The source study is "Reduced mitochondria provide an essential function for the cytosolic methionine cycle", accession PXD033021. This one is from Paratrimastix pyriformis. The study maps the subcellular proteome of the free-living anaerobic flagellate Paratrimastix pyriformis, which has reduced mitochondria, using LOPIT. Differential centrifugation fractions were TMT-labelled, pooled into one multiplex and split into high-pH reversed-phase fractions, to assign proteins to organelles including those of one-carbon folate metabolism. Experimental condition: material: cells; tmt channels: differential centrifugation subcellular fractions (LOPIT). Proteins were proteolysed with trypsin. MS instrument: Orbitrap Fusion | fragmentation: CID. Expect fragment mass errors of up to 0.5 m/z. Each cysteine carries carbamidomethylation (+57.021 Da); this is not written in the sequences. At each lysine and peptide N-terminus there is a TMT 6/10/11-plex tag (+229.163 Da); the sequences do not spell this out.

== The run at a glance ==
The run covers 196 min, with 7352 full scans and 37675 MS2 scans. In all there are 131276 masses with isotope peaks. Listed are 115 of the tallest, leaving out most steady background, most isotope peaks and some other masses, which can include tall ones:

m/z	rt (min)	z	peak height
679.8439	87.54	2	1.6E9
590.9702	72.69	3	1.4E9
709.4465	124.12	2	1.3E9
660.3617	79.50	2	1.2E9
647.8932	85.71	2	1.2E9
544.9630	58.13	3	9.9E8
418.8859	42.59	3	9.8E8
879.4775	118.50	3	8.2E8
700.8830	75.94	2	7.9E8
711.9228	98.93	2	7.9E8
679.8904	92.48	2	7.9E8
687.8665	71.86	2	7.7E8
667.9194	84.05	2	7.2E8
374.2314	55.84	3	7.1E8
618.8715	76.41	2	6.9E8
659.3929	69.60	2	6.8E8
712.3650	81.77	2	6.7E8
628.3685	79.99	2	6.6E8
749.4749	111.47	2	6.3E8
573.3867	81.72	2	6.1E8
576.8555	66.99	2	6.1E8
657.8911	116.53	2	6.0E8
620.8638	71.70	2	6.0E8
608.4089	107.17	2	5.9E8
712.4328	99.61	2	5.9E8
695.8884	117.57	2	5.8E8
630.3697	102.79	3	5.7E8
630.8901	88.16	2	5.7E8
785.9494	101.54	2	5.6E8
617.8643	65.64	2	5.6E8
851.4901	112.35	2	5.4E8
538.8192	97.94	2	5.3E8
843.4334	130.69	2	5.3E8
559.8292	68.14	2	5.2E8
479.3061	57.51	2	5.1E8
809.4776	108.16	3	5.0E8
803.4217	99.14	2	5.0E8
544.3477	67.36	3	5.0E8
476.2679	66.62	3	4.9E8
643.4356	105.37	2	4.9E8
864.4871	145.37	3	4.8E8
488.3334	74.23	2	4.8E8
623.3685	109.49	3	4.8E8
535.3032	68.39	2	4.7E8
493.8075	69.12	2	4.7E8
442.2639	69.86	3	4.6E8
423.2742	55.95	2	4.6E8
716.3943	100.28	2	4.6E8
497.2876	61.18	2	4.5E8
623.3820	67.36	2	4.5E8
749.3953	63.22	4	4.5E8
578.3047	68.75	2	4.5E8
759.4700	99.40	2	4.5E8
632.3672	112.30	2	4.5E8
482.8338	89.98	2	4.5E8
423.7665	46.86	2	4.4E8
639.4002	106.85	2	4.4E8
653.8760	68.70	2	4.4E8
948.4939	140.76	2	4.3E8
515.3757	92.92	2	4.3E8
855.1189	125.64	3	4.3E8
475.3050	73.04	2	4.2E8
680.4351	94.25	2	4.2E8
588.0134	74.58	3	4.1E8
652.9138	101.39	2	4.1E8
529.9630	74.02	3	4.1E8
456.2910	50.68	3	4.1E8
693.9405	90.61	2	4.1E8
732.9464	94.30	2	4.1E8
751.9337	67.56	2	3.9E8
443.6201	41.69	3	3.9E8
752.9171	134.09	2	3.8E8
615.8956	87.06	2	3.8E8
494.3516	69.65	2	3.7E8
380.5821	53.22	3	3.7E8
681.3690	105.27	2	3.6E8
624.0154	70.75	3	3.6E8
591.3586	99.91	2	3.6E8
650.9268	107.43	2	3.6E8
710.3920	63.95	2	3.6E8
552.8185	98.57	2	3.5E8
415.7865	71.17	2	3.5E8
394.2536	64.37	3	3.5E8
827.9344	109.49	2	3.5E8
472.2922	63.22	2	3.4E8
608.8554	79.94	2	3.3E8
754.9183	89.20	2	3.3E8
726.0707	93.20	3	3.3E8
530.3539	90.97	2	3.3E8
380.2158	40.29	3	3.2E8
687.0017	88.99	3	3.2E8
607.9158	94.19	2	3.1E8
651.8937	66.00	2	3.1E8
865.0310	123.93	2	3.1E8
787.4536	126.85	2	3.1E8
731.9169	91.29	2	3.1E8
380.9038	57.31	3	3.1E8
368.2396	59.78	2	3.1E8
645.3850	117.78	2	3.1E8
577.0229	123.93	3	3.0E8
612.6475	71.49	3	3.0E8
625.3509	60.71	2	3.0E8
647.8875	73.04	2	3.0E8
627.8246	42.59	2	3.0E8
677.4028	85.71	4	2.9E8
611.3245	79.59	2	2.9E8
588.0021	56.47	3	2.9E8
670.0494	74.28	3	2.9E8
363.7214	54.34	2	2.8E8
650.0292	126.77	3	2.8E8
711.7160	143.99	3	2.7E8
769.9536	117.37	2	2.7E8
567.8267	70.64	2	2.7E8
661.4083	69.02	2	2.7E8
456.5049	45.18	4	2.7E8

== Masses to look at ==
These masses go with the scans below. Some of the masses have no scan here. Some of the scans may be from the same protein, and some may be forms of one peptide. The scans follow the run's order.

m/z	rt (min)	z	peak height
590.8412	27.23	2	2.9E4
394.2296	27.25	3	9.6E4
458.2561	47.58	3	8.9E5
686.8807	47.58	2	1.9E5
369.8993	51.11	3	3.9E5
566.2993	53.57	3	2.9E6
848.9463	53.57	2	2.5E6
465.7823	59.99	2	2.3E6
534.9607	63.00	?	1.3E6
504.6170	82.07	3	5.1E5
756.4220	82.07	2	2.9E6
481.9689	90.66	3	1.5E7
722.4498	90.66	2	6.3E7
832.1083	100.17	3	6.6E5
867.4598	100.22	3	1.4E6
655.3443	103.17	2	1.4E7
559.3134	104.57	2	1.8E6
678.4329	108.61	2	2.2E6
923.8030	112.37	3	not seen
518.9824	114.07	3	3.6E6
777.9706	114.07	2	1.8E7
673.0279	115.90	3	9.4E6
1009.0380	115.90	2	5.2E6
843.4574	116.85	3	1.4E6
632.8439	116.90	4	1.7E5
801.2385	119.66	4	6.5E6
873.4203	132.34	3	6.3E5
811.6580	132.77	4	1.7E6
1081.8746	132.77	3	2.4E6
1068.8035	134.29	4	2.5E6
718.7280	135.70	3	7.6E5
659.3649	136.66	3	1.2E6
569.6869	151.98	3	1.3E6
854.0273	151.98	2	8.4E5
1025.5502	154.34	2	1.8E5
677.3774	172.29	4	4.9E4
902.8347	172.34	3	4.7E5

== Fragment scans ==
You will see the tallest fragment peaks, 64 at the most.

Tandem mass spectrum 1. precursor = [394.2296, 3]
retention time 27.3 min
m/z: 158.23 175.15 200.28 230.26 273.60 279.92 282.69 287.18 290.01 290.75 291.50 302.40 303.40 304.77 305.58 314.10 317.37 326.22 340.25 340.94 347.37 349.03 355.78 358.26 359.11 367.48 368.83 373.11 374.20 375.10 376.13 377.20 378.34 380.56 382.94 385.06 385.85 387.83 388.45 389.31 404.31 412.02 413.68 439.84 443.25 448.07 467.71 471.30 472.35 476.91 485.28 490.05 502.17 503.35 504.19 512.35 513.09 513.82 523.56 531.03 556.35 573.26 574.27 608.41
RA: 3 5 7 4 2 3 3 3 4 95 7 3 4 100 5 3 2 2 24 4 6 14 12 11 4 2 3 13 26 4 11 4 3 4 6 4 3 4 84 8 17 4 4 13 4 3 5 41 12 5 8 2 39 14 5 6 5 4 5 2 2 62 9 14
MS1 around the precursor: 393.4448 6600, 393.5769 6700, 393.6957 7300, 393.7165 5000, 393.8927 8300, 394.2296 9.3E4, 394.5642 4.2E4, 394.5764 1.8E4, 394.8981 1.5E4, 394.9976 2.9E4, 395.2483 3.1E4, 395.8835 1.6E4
Leading candidate: QLHAQAQR (0.99)
Fragment assignments: y1 = 175.15, b3++ = 304.77, b4++ = 340.25, y6++ = 355.78, b1 = 358.26, y3 = 374.20, y3 isotope = 375.10, p-H2O+++ = 388.45, b5++ = 404.31, b6++ = 439.84, b2 = 471.30, b2 isotope = 472.35, y4-NH3 = 485.28, y4 = 502.17, y4 isotope = 503.35, y5 = 573.26, y5 isotope = 574.27, b3 = 608.41

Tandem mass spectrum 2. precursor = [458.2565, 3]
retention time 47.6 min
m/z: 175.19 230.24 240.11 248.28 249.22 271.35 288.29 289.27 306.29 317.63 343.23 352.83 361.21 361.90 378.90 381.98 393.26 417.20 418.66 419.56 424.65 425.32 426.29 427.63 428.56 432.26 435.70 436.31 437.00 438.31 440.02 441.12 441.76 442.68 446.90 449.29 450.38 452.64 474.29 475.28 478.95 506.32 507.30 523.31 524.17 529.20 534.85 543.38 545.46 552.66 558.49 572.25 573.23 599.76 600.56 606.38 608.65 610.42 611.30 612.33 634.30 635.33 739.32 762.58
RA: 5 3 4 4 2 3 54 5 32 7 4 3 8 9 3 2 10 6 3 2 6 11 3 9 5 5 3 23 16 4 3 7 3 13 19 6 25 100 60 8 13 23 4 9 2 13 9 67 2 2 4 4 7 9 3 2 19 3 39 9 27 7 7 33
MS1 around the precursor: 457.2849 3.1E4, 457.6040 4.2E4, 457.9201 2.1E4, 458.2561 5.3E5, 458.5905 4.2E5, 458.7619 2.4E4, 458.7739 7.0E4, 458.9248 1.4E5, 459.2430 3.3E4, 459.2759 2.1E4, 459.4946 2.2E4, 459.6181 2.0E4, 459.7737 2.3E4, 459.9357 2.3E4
Leading candidate: YLQQHGELR (0.99)
Fragment assignments: y1 = 175.19, y2 = 288.29, y5++ = 306.29, b1 = 393.26, y3 = 417.20, y7-H2O++ = 425.32, b5++ = 450.38, p-H2O+++ = 452.64, y4 = 474.29, y4 isotope = 475.28, b6++ = 478.95, b2 = 506.32, b2 isotope = 507.30, b7++ = 543.38, b8++ = 599.76, a3 = 606.38, y5 = 611.30, y5 isotope = 612.33, b3 = 634.30, b3 isotope = 635.33, y6 = 739.32, b4 = 762.58

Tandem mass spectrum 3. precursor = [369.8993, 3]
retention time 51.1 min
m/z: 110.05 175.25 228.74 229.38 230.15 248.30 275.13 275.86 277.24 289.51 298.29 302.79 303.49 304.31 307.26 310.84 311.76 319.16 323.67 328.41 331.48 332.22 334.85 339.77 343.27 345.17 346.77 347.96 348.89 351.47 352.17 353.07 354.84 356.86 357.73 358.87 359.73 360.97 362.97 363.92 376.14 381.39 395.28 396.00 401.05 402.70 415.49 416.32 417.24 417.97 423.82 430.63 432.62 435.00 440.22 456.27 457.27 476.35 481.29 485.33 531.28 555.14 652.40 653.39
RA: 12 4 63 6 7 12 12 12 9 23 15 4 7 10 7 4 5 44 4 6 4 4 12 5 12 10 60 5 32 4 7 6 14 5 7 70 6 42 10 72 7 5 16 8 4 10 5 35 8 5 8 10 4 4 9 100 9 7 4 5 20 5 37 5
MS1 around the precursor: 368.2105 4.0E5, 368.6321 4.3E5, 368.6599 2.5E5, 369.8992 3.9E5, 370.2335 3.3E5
Leading candidate: IIPVHGSR (0.99)
Fragment assignments: imm(H) = 110.05, y1 = 175.25, y4++ = 228.74, y3 = 319.16, b1 = 343.27, p-H2O+++ = 363.92, b5++ = 395.28, b6++ = 423.82, y4 = 456.27, y4 isotope = 457.27, y6 = 652.40, y6 isotope = 653.39

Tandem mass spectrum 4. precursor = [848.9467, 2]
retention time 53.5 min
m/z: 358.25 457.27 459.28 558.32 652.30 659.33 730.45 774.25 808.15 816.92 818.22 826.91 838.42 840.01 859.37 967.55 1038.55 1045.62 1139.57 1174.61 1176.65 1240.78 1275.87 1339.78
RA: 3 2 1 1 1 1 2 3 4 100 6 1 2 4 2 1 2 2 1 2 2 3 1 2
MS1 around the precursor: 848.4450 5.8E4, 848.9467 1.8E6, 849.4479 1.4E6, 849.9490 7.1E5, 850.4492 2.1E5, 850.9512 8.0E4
Leading candidate: QVTTAEGEEM[Oxidation]K (0.99)
Fragment assignments: b5 = 730.45, y5 = 838.42, p-H2O++ = 840.01, b6 = 859.37, b8 = 1045.62, b9 = 1174.61, y9 = 1240.78

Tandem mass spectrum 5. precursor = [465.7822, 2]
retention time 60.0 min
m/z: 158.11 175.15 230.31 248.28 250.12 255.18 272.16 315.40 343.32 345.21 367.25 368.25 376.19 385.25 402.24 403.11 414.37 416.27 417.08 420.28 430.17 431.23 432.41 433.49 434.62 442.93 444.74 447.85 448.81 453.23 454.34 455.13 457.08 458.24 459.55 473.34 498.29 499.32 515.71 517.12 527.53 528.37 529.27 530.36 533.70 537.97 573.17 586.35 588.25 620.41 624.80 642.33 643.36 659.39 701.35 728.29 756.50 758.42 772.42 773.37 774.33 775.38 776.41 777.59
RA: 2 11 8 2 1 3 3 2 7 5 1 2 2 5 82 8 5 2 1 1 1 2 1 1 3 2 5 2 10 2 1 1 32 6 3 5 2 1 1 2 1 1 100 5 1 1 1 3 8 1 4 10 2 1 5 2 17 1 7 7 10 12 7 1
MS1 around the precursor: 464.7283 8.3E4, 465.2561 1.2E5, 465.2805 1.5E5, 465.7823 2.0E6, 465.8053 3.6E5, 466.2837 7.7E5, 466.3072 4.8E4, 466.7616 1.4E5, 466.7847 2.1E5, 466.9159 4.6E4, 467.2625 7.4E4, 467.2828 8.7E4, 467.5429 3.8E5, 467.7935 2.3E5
Leading candidate: DIAVAGR (0.15) / VEGAGLR (0.10) / DLAGAVR (0.10) / VEAGIGR (0.05)
Fragment assignments (first sequence): y1 = 175.15, b1 = 345.21, y4-NH3 = 385.25, y4 = 402.24, y4 isotope = 403.11, p-H2O++ = 457.08, y5 = 473.34, b3 = 529.27, b3 isotope = 530.36, y6 = 586.35, b6 = 756.50

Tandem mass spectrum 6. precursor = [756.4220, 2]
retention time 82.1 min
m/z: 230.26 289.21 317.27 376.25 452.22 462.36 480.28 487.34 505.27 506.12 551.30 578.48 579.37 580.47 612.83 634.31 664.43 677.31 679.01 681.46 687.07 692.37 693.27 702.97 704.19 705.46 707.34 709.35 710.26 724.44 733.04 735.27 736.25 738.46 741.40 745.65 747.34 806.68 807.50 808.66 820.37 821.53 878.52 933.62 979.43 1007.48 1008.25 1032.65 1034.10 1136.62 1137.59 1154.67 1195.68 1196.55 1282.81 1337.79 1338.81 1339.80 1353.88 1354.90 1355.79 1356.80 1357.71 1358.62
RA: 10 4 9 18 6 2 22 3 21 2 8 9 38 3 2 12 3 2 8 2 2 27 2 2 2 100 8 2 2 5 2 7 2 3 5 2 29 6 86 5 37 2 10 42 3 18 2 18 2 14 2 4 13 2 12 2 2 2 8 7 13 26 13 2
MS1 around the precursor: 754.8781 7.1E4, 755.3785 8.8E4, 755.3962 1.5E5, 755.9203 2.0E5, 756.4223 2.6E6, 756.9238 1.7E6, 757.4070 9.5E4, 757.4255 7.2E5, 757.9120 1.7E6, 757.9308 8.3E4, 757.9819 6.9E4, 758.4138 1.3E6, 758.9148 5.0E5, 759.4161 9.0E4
Leading candidate: SYVIDAEEK (0.99)
Fragment assignments: a1 = 289.21, b1 = 317.27, y1 = 376.25, a2 = 452.22, b2-H2O = 462.36, b2 = 480.28, y2-H2O = 487.34, y2 = 505.27, y2 isotope = 506.12, a3 = 551.30, b3 = 579.37, b3 isotope = 580.47, y3 = 634.31, a4 = 664.43, b4 = 692.37, b4 isotope = 693.27, y4 = 705.46, p-H2O++ = 747.34, b5 = 807.50, b5 isotope = 808.66, y5 = 820.37, y5 isotope = 821.53, b6 = 878.52, y6 = 933.62, b7 = 1007.48, y7 = 1032.65, b8 = 1136.62, b8 isotope = 1137.59, y8 = 1195.68, y8 isotope = 1196.55

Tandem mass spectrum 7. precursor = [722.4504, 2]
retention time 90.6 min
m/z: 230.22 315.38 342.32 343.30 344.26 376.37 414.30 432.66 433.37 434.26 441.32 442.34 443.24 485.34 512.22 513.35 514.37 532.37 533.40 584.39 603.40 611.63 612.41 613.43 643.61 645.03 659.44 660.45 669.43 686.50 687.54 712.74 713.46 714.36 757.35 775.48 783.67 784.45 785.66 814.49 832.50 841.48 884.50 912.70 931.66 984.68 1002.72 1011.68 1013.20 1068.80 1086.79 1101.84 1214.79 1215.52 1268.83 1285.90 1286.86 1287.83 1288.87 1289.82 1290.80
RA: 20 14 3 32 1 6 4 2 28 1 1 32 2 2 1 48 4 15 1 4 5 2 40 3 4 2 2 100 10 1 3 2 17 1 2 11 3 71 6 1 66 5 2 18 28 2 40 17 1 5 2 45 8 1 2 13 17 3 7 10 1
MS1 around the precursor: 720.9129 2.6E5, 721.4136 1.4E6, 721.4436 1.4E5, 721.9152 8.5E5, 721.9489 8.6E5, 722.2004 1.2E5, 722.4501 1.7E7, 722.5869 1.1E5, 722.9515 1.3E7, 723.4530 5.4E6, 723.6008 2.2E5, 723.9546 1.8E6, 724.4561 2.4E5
Leading candidate: IVAVGDGAVGK (0.99)
Fragment assignments: a1 = 315.38, b1 = 343.30, y1 = 376.37, a2 = 414.30, y2 = 433.37, y2 isotope = 434.26, b2 = 442.34, b2 isotope = 443.24, a3 = 485.34, b3 = 513.35, y3 = 532.37, y3 isotope = 533.40, a4 = 584.39, y4 = 603.40, b4 = 612.41, b4 isotope = 613.43, y5 = 660.45, b5 = 669.43, p-H2O++ = 713.46, y6 = 775.48, b6 = 784.45, y7-H2O = 814.49, y7 = 832.50, b7 = 841.48, a8 = 884.50, b8 = 912.70, y8 = 931.66, y9 = 1002.72, b9 = 1011.68, b10 = 1068.80, y10 = 1101.84

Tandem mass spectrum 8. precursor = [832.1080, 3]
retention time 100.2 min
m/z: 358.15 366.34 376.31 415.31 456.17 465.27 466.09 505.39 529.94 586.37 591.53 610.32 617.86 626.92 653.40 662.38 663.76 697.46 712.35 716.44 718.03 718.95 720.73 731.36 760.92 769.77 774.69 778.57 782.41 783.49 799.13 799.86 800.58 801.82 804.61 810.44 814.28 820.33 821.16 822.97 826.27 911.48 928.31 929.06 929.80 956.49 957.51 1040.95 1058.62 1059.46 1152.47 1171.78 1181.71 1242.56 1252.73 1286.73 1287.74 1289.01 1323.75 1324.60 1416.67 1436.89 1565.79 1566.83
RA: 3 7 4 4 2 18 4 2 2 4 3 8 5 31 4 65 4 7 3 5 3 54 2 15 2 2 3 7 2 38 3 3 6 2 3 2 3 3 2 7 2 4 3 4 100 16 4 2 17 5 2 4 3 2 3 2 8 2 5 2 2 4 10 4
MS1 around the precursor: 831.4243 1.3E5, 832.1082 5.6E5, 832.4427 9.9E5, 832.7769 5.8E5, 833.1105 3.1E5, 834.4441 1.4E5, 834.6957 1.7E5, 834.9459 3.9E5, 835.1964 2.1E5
Leading candidate: NAPSLDEPQAALEPTPEEK (0.99)
Fragment assignments: y4++ = 366.34, y1 = 376.31, b2 = 415.31, y6++ = 465.27, y2 = 505.39, y7++ = 529.94, y8++ = 586.37, b9++ = 591.53, b10++ = 626.92, b11++ = 662.38, b12++ = 718.95, y4 = 731.36, b13++ = 783.49, b6-NH3 = 810.44, y6-H2O = 911.48, y6 = 929.80, b7 = 956.49, b7 isotope = 957.51, y7 = 1058.62, y7 isotope = 1059.46, y8 = 1171.78, b9 = 1181.71, y9 = 1242.56, b10 = 1252.73, b11 = 1323.75, b11 isotope = 1324.60, b12 = 1436.89, b13 = 1565.79, b13 isotope = 1566.83

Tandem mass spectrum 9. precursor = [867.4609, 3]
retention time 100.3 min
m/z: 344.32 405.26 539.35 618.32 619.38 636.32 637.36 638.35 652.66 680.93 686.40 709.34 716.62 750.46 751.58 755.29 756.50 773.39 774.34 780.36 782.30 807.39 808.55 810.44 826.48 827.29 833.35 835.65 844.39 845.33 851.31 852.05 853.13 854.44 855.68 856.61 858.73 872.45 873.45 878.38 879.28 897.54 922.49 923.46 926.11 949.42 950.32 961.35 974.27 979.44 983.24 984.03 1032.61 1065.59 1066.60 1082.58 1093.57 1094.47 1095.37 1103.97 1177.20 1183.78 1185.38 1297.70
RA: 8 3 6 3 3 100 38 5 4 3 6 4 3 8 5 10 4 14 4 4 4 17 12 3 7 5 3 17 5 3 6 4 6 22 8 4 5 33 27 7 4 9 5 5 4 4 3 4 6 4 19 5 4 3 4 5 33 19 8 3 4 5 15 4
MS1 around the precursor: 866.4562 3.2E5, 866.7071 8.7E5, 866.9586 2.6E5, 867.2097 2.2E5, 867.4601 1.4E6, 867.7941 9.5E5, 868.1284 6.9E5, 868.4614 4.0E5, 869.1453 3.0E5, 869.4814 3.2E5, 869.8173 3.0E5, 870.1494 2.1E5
Leading candidate: NPGSTSVPLTGGPADAAAGNPPPLGR (0.99)
Fragment assignments: b1 = 344.32, y5 = 539.35, y6-H2O = 618.32, y6 = 636.32, y6 isotope = 637.36, y15++ = 680.93, b5 = 686.40, y16++ = 709.34, y7 = 750.46, y7 isotope = 751.58, b6-H2O = 755.29, b6 = 773.39, b6 isotope = 774.34, y8 = 807.39, b16++ = 826.48, b7-H2O = 854.44, b7 = 872.45, y9 = 878.38, y9 isotope = 879.28, b18++ = 897.54, b19++ = 926.11, b20++ = 983.24, b9-NH3 = 1065.59, b9 = 1082.58, b10 = 1183.78, b24++ = 1185.38, b12 = 1297.70

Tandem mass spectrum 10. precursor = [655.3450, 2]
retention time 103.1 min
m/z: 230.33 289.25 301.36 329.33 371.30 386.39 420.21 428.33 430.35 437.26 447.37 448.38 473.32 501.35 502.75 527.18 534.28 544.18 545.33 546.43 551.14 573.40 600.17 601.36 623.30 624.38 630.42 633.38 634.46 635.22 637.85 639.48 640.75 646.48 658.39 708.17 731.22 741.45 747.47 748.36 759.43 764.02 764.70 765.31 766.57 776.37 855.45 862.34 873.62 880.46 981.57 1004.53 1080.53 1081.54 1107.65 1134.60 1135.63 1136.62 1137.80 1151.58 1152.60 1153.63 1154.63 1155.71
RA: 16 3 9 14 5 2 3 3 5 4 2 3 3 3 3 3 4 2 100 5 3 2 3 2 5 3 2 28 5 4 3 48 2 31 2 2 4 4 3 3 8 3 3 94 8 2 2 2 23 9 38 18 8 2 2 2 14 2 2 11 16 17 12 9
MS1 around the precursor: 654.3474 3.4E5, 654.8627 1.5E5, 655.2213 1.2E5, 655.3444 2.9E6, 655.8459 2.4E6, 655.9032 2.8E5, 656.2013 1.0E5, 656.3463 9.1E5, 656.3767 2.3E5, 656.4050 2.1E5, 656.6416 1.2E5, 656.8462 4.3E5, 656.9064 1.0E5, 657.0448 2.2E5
Leading candidate: VTDLTNMMR (0.99)
Fragment assignments: y2-NH3 = 289.25, a1 = 301.36, b1 = 329.33, y3-NH3 = 420.21, b2 = 430.35, y3 = 437.26, y4-NH3 = 534.28, b3 = 545.33, b3 isotope = 546.43, p-H2O++ = 646.48, b4 = 658.39, b5-H2O = 741.45, y6-H2O = 747.47, y6-NH3 = 748.36, b5 = 759.43, y6 = 765.31, b6-H2O = 855.45, b6 = 873.62, y7 = 880.46, y8 = 981.57, b7 = 1004.53, b8 = 1135.63, b8 isotope = 1136.62

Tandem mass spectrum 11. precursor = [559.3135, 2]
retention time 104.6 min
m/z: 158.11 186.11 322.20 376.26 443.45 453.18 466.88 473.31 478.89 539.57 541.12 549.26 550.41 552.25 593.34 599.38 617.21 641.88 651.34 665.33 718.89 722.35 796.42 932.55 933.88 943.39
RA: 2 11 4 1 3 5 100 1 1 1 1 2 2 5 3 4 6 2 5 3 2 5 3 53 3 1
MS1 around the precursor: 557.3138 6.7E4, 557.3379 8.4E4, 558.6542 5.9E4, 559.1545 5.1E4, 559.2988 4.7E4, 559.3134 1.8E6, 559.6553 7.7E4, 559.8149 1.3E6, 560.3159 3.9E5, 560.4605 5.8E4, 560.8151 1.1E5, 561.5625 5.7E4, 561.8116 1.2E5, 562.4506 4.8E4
Leading candidate: no reliable match

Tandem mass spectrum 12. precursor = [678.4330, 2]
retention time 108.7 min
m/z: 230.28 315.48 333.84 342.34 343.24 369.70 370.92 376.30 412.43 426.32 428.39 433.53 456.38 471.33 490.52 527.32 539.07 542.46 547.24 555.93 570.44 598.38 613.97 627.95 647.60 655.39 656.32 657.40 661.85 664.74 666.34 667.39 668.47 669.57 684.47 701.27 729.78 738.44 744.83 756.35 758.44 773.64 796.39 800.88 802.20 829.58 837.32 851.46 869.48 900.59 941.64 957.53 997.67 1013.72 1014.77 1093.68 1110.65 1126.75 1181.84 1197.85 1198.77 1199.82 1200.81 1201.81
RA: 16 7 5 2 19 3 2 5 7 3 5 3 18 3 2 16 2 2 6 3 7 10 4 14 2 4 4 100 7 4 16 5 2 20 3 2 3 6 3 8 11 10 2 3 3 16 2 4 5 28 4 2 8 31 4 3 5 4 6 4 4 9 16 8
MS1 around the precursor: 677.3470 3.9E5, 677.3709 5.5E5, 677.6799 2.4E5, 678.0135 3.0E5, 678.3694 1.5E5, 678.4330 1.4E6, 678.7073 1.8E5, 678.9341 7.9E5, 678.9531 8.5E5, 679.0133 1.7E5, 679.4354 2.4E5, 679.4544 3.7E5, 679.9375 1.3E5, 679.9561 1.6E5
Leading candidate: LIAAGTLQLAR (0.99)
Fragment assignments: b1 = 343.24, a2 = 428.39, b2 = 456.38, b3 = 527.32, a4 = 570.44, b4 = 598.38, b5 = 655.39, p-H2O++ = 669.57, y6-NH3 = 684.47, b6-H2O = 738.44, b6 = 756.35, y7 = 758.44, y8 = 829.58, b7-H2O = 851.46, b7 = 869.48, y9 = 900.59, b8 = 997.67, y10 = 1013.72, y10 isotope = 1014.77, b9-NH3 = 1093.68, b9 = 1110.65, b10 = 1181.84

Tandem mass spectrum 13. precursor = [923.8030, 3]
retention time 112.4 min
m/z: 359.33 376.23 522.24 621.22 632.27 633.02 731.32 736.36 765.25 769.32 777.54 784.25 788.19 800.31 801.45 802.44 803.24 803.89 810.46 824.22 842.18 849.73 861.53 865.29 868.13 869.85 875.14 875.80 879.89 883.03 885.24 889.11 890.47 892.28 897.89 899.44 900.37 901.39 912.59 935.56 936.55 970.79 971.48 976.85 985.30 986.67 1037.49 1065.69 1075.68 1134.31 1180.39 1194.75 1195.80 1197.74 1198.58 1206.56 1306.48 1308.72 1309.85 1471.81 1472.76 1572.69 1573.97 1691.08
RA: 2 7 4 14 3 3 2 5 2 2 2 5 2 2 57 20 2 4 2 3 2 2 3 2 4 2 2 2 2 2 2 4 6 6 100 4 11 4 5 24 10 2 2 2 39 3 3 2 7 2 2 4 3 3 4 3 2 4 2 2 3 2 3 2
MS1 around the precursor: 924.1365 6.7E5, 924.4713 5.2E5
Leading candidate: EYVPTVFENYTCHVPVNDK (0.99)
Fragment assignments: y1 = 376.23, b2 = 522.24, b3 = 621.22, b10++ = 736.36, y5 = 801.45, y5 isotope = 802.44, a6 = 890.47, y6 = 900.37, y6 isotope = 901.39, b13++ = 935.56, b14++ = 985.30, y7 = 1037.49, b7 = 1065.69, b8 = 1194.75, b8 isotope = 1195.80, b9 = 1308.72, b9 isotope = 1309.85, b10 = 1471.81, b11 = 1572.69

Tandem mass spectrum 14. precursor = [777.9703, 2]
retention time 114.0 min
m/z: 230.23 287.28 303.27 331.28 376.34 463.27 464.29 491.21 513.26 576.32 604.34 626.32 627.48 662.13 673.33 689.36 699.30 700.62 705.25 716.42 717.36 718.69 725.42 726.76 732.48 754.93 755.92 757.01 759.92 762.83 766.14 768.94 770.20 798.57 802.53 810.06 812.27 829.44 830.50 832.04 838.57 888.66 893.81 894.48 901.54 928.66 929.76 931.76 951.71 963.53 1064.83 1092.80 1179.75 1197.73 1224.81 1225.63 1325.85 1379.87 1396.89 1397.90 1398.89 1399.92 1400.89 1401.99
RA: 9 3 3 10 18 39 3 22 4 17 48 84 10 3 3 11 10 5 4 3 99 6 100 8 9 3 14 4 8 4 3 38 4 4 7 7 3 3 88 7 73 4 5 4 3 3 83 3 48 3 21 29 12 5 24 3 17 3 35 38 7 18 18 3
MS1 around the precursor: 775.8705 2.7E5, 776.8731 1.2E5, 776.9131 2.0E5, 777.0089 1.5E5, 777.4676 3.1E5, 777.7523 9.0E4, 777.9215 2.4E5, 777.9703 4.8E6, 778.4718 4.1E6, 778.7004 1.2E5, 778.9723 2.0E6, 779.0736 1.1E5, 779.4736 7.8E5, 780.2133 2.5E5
Leading candidate: TCLLIVYSK (0.99)
Fragment assignments: a1 = 303.27, b1 = 331.28, y1 = 376.34, y2 or a2 = 463.27, b2 = 491.21, a3 = 576.32, b3 = 604.34, y3 = 626.32, y3 isotope = 627.48, b4-H2O = 699.30, b4 = 717.36, y4 = 725.42, p-H2O++ = 768.94, a5 = 802.53, b5 = 830.50, y5 = 838.57, a6 = 901.54, b6 = 929.76, y6 = 951.71, y7 = 1064.83, b7 = 1092.80, b8 = 1179.75, y8 = 1224.81, y8 isotope = 1225.63

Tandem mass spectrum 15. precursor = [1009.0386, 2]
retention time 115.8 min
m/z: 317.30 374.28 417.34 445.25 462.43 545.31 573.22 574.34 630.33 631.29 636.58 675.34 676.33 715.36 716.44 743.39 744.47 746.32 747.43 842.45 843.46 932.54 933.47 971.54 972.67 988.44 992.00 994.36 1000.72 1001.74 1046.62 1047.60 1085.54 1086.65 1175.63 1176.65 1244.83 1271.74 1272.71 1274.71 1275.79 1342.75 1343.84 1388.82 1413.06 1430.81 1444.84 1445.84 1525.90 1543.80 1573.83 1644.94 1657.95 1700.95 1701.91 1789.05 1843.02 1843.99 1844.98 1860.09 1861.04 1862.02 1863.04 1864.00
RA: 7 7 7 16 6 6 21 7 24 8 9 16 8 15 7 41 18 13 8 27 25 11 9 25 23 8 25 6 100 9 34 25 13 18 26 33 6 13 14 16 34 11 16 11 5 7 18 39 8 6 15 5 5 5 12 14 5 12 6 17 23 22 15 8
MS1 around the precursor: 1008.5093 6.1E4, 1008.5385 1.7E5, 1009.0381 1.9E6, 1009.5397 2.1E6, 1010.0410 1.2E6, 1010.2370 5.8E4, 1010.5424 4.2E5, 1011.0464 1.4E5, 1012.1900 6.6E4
Leading candidate: SGAQGLVENWASLNSVR (0.99)
Fragment assignments: b1 = 317.30, b2 = 374.28, a3 = 417.34, b3 = 445.25, a4 = 545.31, b4 = 573.22, b4 isotope = 574.34, b5 = 630.33, b5 isotope = 631.29, y6 = 675.34, y6 isotope = 676.33, a6 = 715.36, b6 = 743.39, b6 isotope = 744.47, y7 = 746.32, b7 = 842.45, y8 = 932.54, b8 = 971.54, y9 = 1046.62, y9 isotope = 1047.60, b9 = 1085.54, y10 = 1175.63, b10 = 1271.74, y11 = 1274.71, b11 = 1342.75, y13 = 1444.84, b13-NH3 = 1525.90, y16 = 1700.95, b16 = 1843.02

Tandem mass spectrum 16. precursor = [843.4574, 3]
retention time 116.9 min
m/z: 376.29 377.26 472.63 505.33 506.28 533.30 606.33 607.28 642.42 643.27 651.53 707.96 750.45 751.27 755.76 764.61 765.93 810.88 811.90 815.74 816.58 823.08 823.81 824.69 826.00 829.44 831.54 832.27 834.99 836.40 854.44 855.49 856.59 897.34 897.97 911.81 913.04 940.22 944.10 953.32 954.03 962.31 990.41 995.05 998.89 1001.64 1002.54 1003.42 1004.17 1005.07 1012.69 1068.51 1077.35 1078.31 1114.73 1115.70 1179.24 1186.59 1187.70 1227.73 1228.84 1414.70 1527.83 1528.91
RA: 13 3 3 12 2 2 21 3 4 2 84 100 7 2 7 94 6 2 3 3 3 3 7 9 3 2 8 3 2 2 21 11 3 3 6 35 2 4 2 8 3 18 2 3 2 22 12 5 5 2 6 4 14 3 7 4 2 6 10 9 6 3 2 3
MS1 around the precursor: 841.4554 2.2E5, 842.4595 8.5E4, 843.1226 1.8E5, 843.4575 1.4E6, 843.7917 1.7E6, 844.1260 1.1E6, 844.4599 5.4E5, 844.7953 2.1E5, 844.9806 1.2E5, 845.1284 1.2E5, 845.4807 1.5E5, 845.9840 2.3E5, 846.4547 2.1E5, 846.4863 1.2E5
Leading candidate: FRPQGENQDLLFFTTEK (0.99)
Fragment assignments: y1 = 376.29, y2 = 505.33, y2 isotope = 506.28, b2 = 533.30, y3 = 606.33, y3 isotope = 607.28, b9++ = 651.53, b10++ = 707.96, b11++ = 764.61, y5-H2O = 836.40, y5 = 854.44, y5 isotope = 855.49, b13++ = 911.81, b14-H2O++ or b14-NH3++ = 953.32, b14++ = 962.31, y6 = 1001.64, y6 isotope = 1002.54, b15++ = 1012.69, b16++ = 1077.35, y7 = 1114.73, y7 isotope = 1115.70, b8 = 1186.59, y8 = 1227.73, y8 isotope = 1228.84, b10 = 1414.70, b11 = 1527.83

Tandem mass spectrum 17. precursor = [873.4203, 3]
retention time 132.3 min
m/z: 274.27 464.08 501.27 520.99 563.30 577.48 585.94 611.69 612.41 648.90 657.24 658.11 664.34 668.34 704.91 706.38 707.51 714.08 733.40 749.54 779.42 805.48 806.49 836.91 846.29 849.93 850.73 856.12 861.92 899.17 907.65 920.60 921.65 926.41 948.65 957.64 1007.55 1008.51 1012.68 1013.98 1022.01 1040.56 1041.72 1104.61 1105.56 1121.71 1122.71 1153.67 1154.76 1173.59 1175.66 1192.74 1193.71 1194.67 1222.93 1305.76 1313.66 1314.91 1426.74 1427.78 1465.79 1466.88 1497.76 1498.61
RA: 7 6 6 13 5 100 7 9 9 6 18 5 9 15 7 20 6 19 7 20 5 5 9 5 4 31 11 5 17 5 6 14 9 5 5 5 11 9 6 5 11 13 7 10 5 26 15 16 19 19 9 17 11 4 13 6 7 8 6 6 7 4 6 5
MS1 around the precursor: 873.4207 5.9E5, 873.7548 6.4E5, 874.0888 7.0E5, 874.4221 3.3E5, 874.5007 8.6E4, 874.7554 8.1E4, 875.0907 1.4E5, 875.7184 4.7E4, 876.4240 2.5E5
Leading candidate: unassigned

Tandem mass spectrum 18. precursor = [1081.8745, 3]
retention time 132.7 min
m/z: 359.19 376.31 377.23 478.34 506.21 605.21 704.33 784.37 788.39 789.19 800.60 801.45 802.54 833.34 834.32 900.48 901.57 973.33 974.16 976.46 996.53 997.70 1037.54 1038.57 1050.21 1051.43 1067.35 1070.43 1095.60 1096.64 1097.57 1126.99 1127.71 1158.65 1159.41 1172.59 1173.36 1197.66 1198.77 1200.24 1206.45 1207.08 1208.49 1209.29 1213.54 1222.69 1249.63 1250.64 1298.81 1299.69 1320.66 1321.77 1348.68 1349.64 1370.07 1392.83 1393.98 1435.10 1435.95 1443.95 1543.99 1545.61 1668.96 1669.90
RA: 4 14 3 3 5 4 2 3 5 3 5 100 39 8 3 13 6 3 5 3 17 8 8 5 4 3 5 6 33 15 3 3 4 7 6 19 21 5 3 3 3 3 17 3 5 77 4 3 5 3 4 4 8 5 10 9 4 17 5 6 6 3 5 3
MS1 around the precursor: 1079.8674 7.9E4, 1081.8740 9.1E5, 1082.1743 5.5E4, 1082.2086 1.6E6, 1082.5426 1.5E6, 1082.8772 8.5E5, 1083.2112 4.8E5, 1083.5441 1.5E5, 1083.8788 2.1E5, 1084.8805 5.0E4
Compared with scan 13, this peptide measures about 474.21 Da heavier. Recurring here: that scan's y1, y5, y6 and y7. Moved by the same mass, divided by the ion's charge: that scan's b2 to 996.53 (b6 here), b3 to 1095.60 (b7 here), b8 to 1668.96 (b12 here), b13++ to 1172.59 (b17++ here).
Leading candidate: EFPTEYVPTVFENYTCHVPVNDK (0.99)
Fragment assignments: y1 = 376.31, y1 isotope = 377.23, a2 = 478.34, b2 = 506.21, y3 = 605.21, y11++ = 788.39, y5 = 801.45, y5 isotope = 802.54, b5 = 833.34, b5 isotope = 834.32, y6 = 900.48, y6 isotope = 901.57, b6 = 996.53, b6 isotope = 997.70, y7 = 1037.54, y7 isotope = 1038.57, b7 = 1095.60, b7 isotope = 1096.64, b17++ = 1172.59, y8 = 1197.66, y8 isotope = 1198.77, y9 = 1298.81, y9 isotope = 1299.69, y21++ = 1370.07, b10 = 1392.83, b10 isotope = 1393.98, b22++ = 1435.10, b12 = 1668.96, b12 isotope = 1669.90

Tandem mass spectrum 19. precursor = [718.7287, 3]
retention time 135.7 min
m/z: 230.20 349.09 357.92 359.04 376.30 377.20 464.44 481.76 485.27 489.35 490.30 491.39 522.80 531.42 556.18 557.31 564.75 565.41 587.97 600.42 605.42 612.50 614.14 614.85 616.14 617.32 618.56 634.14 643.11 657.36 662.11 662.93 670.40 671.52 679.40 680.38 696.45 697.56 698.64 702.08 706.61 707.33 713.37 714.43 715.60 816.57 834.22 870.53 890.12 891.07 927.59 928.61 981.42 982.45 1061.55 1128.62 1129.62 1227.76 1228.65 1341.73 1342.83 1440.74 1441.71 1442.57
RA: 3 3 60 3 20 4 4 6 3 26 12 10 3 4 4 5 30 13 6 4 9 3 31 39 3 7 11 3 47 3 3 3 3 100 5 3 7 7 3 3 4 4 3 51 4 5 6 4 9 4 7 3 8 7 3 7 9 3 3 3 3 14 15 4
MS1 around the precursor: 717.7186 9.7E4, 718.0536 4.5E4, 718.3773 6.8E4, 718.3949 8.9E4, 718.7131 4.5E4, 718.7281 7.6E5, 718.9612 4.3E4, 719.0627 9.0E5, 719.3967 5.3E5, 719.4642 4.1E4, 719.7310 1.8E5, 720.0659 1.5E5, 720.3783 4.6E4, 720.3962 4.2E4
Leading candidate: EQMSEFFVGGVPQLK (0.99)
Fragment assignments: y4++ = 357.92, y1 = 376.30, y1 isotope = 377.20, y7++ = 464.44, y2 = 489.35, y2 isotope = 490.30, b7++ = 564.75, b8-H2O++ = 605.42, b8++ = 614.14, y3 = 617.32, b9++ = 643.11, b10++ = 671.52, y4-H2O = 696.45, y4 = 714.43, y4 isotope = 715.60, y6 = 870.53, b14++ = 890.12, y7 = 927.59, y7 isotope = 928.61, b6 = 981.42, b7 = 1128.62, b10 = 1341.73, b11 = 1440.74, b11 isotope = 1441.71

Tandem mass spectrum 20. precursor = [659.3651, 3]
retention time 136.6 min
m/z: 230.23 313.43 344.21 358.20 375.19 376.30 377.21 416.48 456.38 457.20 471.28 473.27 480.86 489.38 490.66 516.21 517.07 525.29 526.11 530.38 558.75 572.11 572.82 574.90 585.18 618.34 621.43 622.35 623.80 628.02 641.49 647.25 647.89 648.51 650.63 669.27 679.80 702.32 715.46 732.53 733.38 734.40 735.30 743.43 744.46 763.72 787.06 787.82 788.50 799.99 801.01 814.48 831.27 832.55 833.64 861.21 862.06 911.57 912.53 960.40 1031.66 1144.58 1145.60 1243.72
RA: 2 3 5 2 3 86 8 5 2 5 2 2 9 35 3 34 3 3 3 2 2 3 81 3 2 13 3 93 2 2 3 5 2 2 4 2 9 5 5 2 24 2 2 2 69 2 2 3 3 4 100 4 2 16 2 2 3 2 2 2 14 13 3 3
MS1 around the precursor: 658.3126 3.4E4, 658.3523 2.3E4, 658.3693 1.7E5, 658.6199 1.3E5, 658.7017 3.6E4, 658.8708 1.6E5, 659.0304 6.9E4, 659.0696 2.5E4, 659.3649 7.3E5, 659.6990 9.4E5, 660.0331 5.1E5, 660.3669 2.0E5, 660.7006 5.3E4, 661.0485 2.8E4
Leading candidate: CQALEEAIVDELK (0.99)
Fragment assignments: y1 = 376.30, y1 isotope = 377.21, y2-H2O = 471.28, b6++ = 480.86, y2 = 489.38, b7++ = 516.21, b8++ = 572.82, y3 = 618.34, b9++ = 622.35, b10++ = 679.80, b4 = 702.32, y4-H2O = 715.46, y4 = 733.38, y4 isotope = 734.40, b11++ = 744.46, b12++ = 801.01, b5 = 831.27, y5 = 832.55, y5 isotope = 833.64, b6 = 960.40, b7 = 1031.66, b8 = 1144.58, b9 = 1243.72

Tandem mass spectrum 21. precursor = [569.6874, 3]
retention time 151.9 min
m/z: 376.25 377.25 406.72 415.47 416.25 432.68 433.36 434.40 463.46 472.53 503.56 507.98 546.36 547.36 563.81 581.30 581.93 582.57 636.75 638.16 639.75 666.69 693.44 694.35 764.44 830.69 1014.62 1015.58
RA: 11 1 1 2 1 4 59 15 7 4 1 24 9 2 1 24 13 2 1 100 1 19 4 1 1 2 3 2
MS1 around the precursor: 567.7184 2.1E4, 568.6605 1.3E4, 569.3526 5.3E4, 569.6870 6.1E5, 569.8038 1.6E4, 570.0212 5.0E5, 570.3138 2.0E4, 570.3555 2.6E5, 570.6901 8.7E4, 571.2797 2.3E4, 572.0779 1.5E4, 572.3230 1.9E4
Leading candidate: GIESLTIAFLGK (0.99)
Fragment assignments: y1 = 376.25, y1 isotope = 377.25, y2 = 433.36, y2 isotope = 434.40, b7-H2O++ = 463.46, b7++ = 472.53, b8++ = 507.98, y3 = 546.36, y3 isotope = 547.36, b9++ = 581.30, b10++ = 638.16, b11++ = 666.69, y4 = 693.44, y4 isotope = 694.35, y5 = 764.44, b8 = 1014.62, b8 isotope = 1015.58

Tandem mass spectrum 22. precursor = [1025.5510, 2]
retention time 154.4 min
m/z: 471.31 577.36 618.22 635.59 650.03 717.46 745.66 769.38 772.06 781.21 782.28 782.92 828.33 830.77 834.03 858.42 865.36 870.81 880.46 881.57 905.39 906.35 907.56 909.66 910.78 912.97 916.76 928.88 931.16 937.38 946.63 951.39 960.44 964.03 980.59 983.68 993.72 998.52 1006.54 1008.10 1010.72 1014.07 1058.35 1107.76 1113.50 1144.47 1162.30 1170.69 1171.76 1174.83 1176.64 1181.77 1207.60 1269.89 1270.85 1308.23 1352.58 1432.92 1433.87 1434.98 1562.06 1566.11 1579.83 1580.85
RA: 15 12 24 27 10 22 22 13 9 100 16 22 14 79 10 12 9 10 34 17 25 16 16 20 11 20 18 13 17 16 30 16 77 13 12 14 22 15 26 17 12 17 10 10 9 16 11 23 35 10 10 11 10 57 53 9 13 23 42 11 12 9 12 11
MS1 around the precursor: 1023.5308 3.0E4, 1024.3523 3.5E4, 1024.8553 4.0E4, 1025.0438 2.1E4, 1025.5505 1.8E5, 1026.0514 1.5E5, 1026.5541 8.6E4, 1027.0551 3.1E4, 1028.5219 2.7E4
Leading candidate: LGAPEATSTLVYGAVDGSL (0.75)
Fragment assignments: b3 = 471.31, y7 = 618.22, y8 = 781.21, y8 isotope = 782.28, y9 = 880.46, y9 isotope = 881.57, y10 = 993.72, b10 = 1170.69, y12 = 1181.77, b11 = 1269.89, b11 isotope = 1270.85, b12 = 1432.92, y16 = 1579.83, y16 isotope = 1580.85

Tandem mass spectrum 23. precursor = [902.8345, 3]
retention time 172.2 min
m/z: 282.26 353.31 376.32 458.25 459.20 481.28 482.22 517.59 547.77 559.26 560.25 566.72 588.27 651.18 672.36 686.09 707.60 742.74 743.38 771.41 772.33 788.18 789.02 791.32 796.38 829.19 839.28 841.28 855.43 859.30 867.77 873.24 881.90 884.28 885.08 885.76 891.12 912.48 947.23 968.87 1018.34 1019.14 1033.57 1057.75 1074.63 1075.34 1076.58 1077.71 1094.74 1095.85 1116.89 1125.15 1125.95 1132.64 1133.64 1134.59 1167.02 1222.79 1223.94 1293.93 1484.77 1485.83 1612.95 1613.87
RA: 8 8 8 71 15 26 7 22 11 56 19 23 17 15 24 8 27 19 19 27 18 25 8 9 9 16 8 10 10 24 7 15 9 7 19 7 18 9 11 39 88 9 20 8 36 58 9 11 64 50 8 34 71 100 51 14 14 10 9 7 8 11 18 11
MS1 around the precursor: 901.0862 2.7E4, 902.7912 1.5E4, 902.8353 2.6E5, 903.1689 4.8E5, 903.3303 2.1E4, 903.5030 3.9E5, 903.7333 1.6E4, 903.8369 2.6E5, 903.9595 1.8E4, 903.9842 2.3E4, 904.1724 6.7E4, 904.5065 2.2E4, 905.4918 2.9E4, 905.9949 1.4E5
Leading candidate: GWASCLEVPALAQPLLVLTPGER (0.99)
Fragment assignments: y4 = 458.25, y4 isotope = 459.20, y10++ = 547.77, y5 = 559.26, y5 isotope = 560.25, y6 = 672.36, b11++ = 707.60, b12++ = 743.38, y7 = 771.41, y7 isotope = 772.33, y15++ = 788.18, b5 = 791.32, b14++ = 855.43, b15++ = 912.48, b16++ = 968.87, b17++ = 1018.34, b7 = 1033.57, b18++ = 1074.63, y10-NH3 = 1077.71, y10 = 1094.74, y10 isotope = 1095.85, b19++ = 1125.15, b8 = 1132.64, b8 isotope = 1133.64, y11 = 1222.79, y11 isotope = 1223.94, y12 = 1293.93, b12 = 1484.77, b13 = 1612.95, b13 isotope = 1613.87

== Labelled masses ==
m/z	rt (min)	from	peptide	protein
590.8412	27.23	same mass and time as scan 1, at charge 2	QLHAQAQR	WW domain-containing protein (A0ABQ8U8R0)
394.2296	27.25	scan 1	QLHAQAQR	WW domain-containing protein (A0ABQ8U8R0)
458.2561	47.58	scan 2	YLQQHGELR	WW domain-containing protein (A0ABQ8U8R0)
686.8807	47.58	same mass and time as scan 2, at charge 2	YLQQHGELR	WW domain-containing protein (A0ABQ8U8R0)
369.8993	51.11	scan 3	IIPVHGSR	DNA damage-binding protein 1 (A0ABQ8UL21)
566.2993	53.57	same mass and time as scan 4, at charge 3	QVTTAEGEEM[Oxidation]K	Rho-related protein racB (A0ABQ8UFD9)
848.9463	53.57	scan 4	QVTTAEGEEM[Oxidation]K	Rho-related protein racB (A0ABQ8UFD9)
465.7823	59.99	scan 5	DIAVAGR (only a guess)	-
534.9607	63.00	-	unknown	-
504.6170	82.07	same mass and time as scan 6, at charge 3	SYVIDAEEK	DNA damage-binding protein 1 (A0ABQ8UL21)
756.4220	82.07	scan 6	SYVIDAEEK	DNA damage-binding protein 1 (A0ABQ8UL21)
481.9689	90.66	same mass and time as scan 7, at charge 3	IVAVGDGAVGK	Rho-related protein racB (A0ABQ8UFD9)
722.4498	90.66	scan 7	IVAVGDGAVGK	Rho-related protein racB (A0ABQ8UFD9)
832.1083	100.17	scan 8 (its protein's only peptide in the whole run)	NAPSLDEPQAALEPTPEEK	cAMP-specific phosphodiesterase (A0ABQ8UTM4) (rests on one peptide)
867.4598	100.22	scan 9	NPGSTSVPLTGGPADAAAGNPPPLGR	CEP76/DRC7 peptidase-like domain-containing protein (A0ABQ8UD07)
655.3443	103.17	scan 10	VTDLTNMMR	Glycoside hydrolase family 24 (A0ABQ8UDF7)
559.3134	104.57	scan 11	unknown	-
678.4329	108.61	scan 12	LIAAGTLQLAR	DNA damage-binding protein 1 (A0ABQ8UL21)
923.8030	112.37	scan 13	EYVPTVFENYTCHVPVNDK	Rho-related protein racB (A0ABQ8UFD9)
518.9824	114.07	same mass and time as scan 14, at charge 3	TCLLIVYSK	Rho-related protein racB (A0ABQ8UFD9)
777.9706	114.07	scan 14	TCLLIVYSK	Rho-related protein racB (A0ABQ8UFD9)
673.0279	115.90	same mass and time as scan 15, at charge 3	SGAQGLVENWASLNSVR	Glycoside hydrolase family 24 (A0ABQ8UDF7)
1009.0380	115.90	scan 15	SGAQGLVENWASLNSVR	Glycoside hydrolase family 24 (A0ABQ8UDF7)
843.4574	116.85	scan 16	FRPQGENQDLLFFTTEK	DNA damage-binding protein 1 (A0ABQ8UL21)
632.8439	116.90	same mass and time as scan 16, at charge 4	FRPQGENQDLLFFTTEK	DNA damage-binding protein 1 (A0ABQ8UL21)
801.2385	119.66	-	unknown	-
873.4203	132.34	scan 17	unknown	-
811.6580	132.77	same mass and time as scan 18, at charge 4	EFPTEYVPTVFENYTCHVPVNDK	Rho-related protein racB (A0ABQ8UFD9)
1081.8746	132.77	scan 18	EFPTEYVPTVFENYTCHVPVNDK	Rho-related protein racB (A0ABQ8UFD9)
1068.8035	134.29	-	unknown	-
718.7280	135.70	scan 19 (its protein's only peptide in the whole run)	EQMSEFFVGGVPQLK	B9 domain-containing protein 2 (A0ABQ8UVC2) (rests on one peptide)
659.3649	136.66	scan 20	CQALEEAIVDELK	CEP76/DRC7 peptidase-like domain-containing protein (A0ABQ8UD07)
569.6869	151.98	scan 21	GIESLTIAFLGK	DNA damage-binding protein 1 (A0ABQ8UL21)
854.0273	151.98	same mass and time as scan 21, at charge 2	GIESLTIAFLGK	DNA damage-binding protein 1 (A0ABQ8UL21)
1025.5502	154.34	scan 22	LGAPEATSTLVYGAVDGSL (uncertain)	DNA damage-binding protein 1 (A0ABQ8UL21), if the peptide is right
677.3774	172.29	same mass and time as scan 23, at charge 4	GWASCLEVPALAQPLLVLTPGER	Root hair defective 3 GTP-binding protein (RHD3) (A0ABQ8UCS2)
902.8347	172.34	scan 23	GWASCLEVPALAQPLLVLTPGER	Root hair defective 3 GTP-binding protein (RHD3) (A0ABQ8UCS2)

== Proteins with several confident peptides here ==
- Scans 1 and 2: 2 peptides of WW domain-containing protein (PAPYR_10386, A0ABQ8U8R0). These scans cover residues 1081-1088 and 1193-1201 of its 1556 residues.
- Scans 3, 6, 12, 16 and 21: 5 peptides of DNA damage-binding protein 1 (PAPYR_6140, A0ABQ8UL21). These scans cover residues 66-82, 139-146, 189-197, 295-306 and 498-508 of its 1175 residues. Scan 22 may belong here too.
- Scans 4, 7, 13, 14 and 18: 5 peptides of Rho-related protein racB (PAPYR_7074, A0ABQ8UFD9). These scans cover residues 9-28, 30-52 and 126-136 of its 181 residues.
- Scans 9 and 20: 2 peptides of CEP76/DRC7 peptidase-like domain-containing protein (PAPYR_9500, A0ABQ8UD07). These scans cover residues 254-279 and 372-384 of its 464 residues.
- Scans 10 and 15: 2 peptides of Glycoside hydrolase family 24 (PAPYR_7221, A0ABQ8UDF7). These scans cover residues 111-127 and 179-187 of its 191 residues.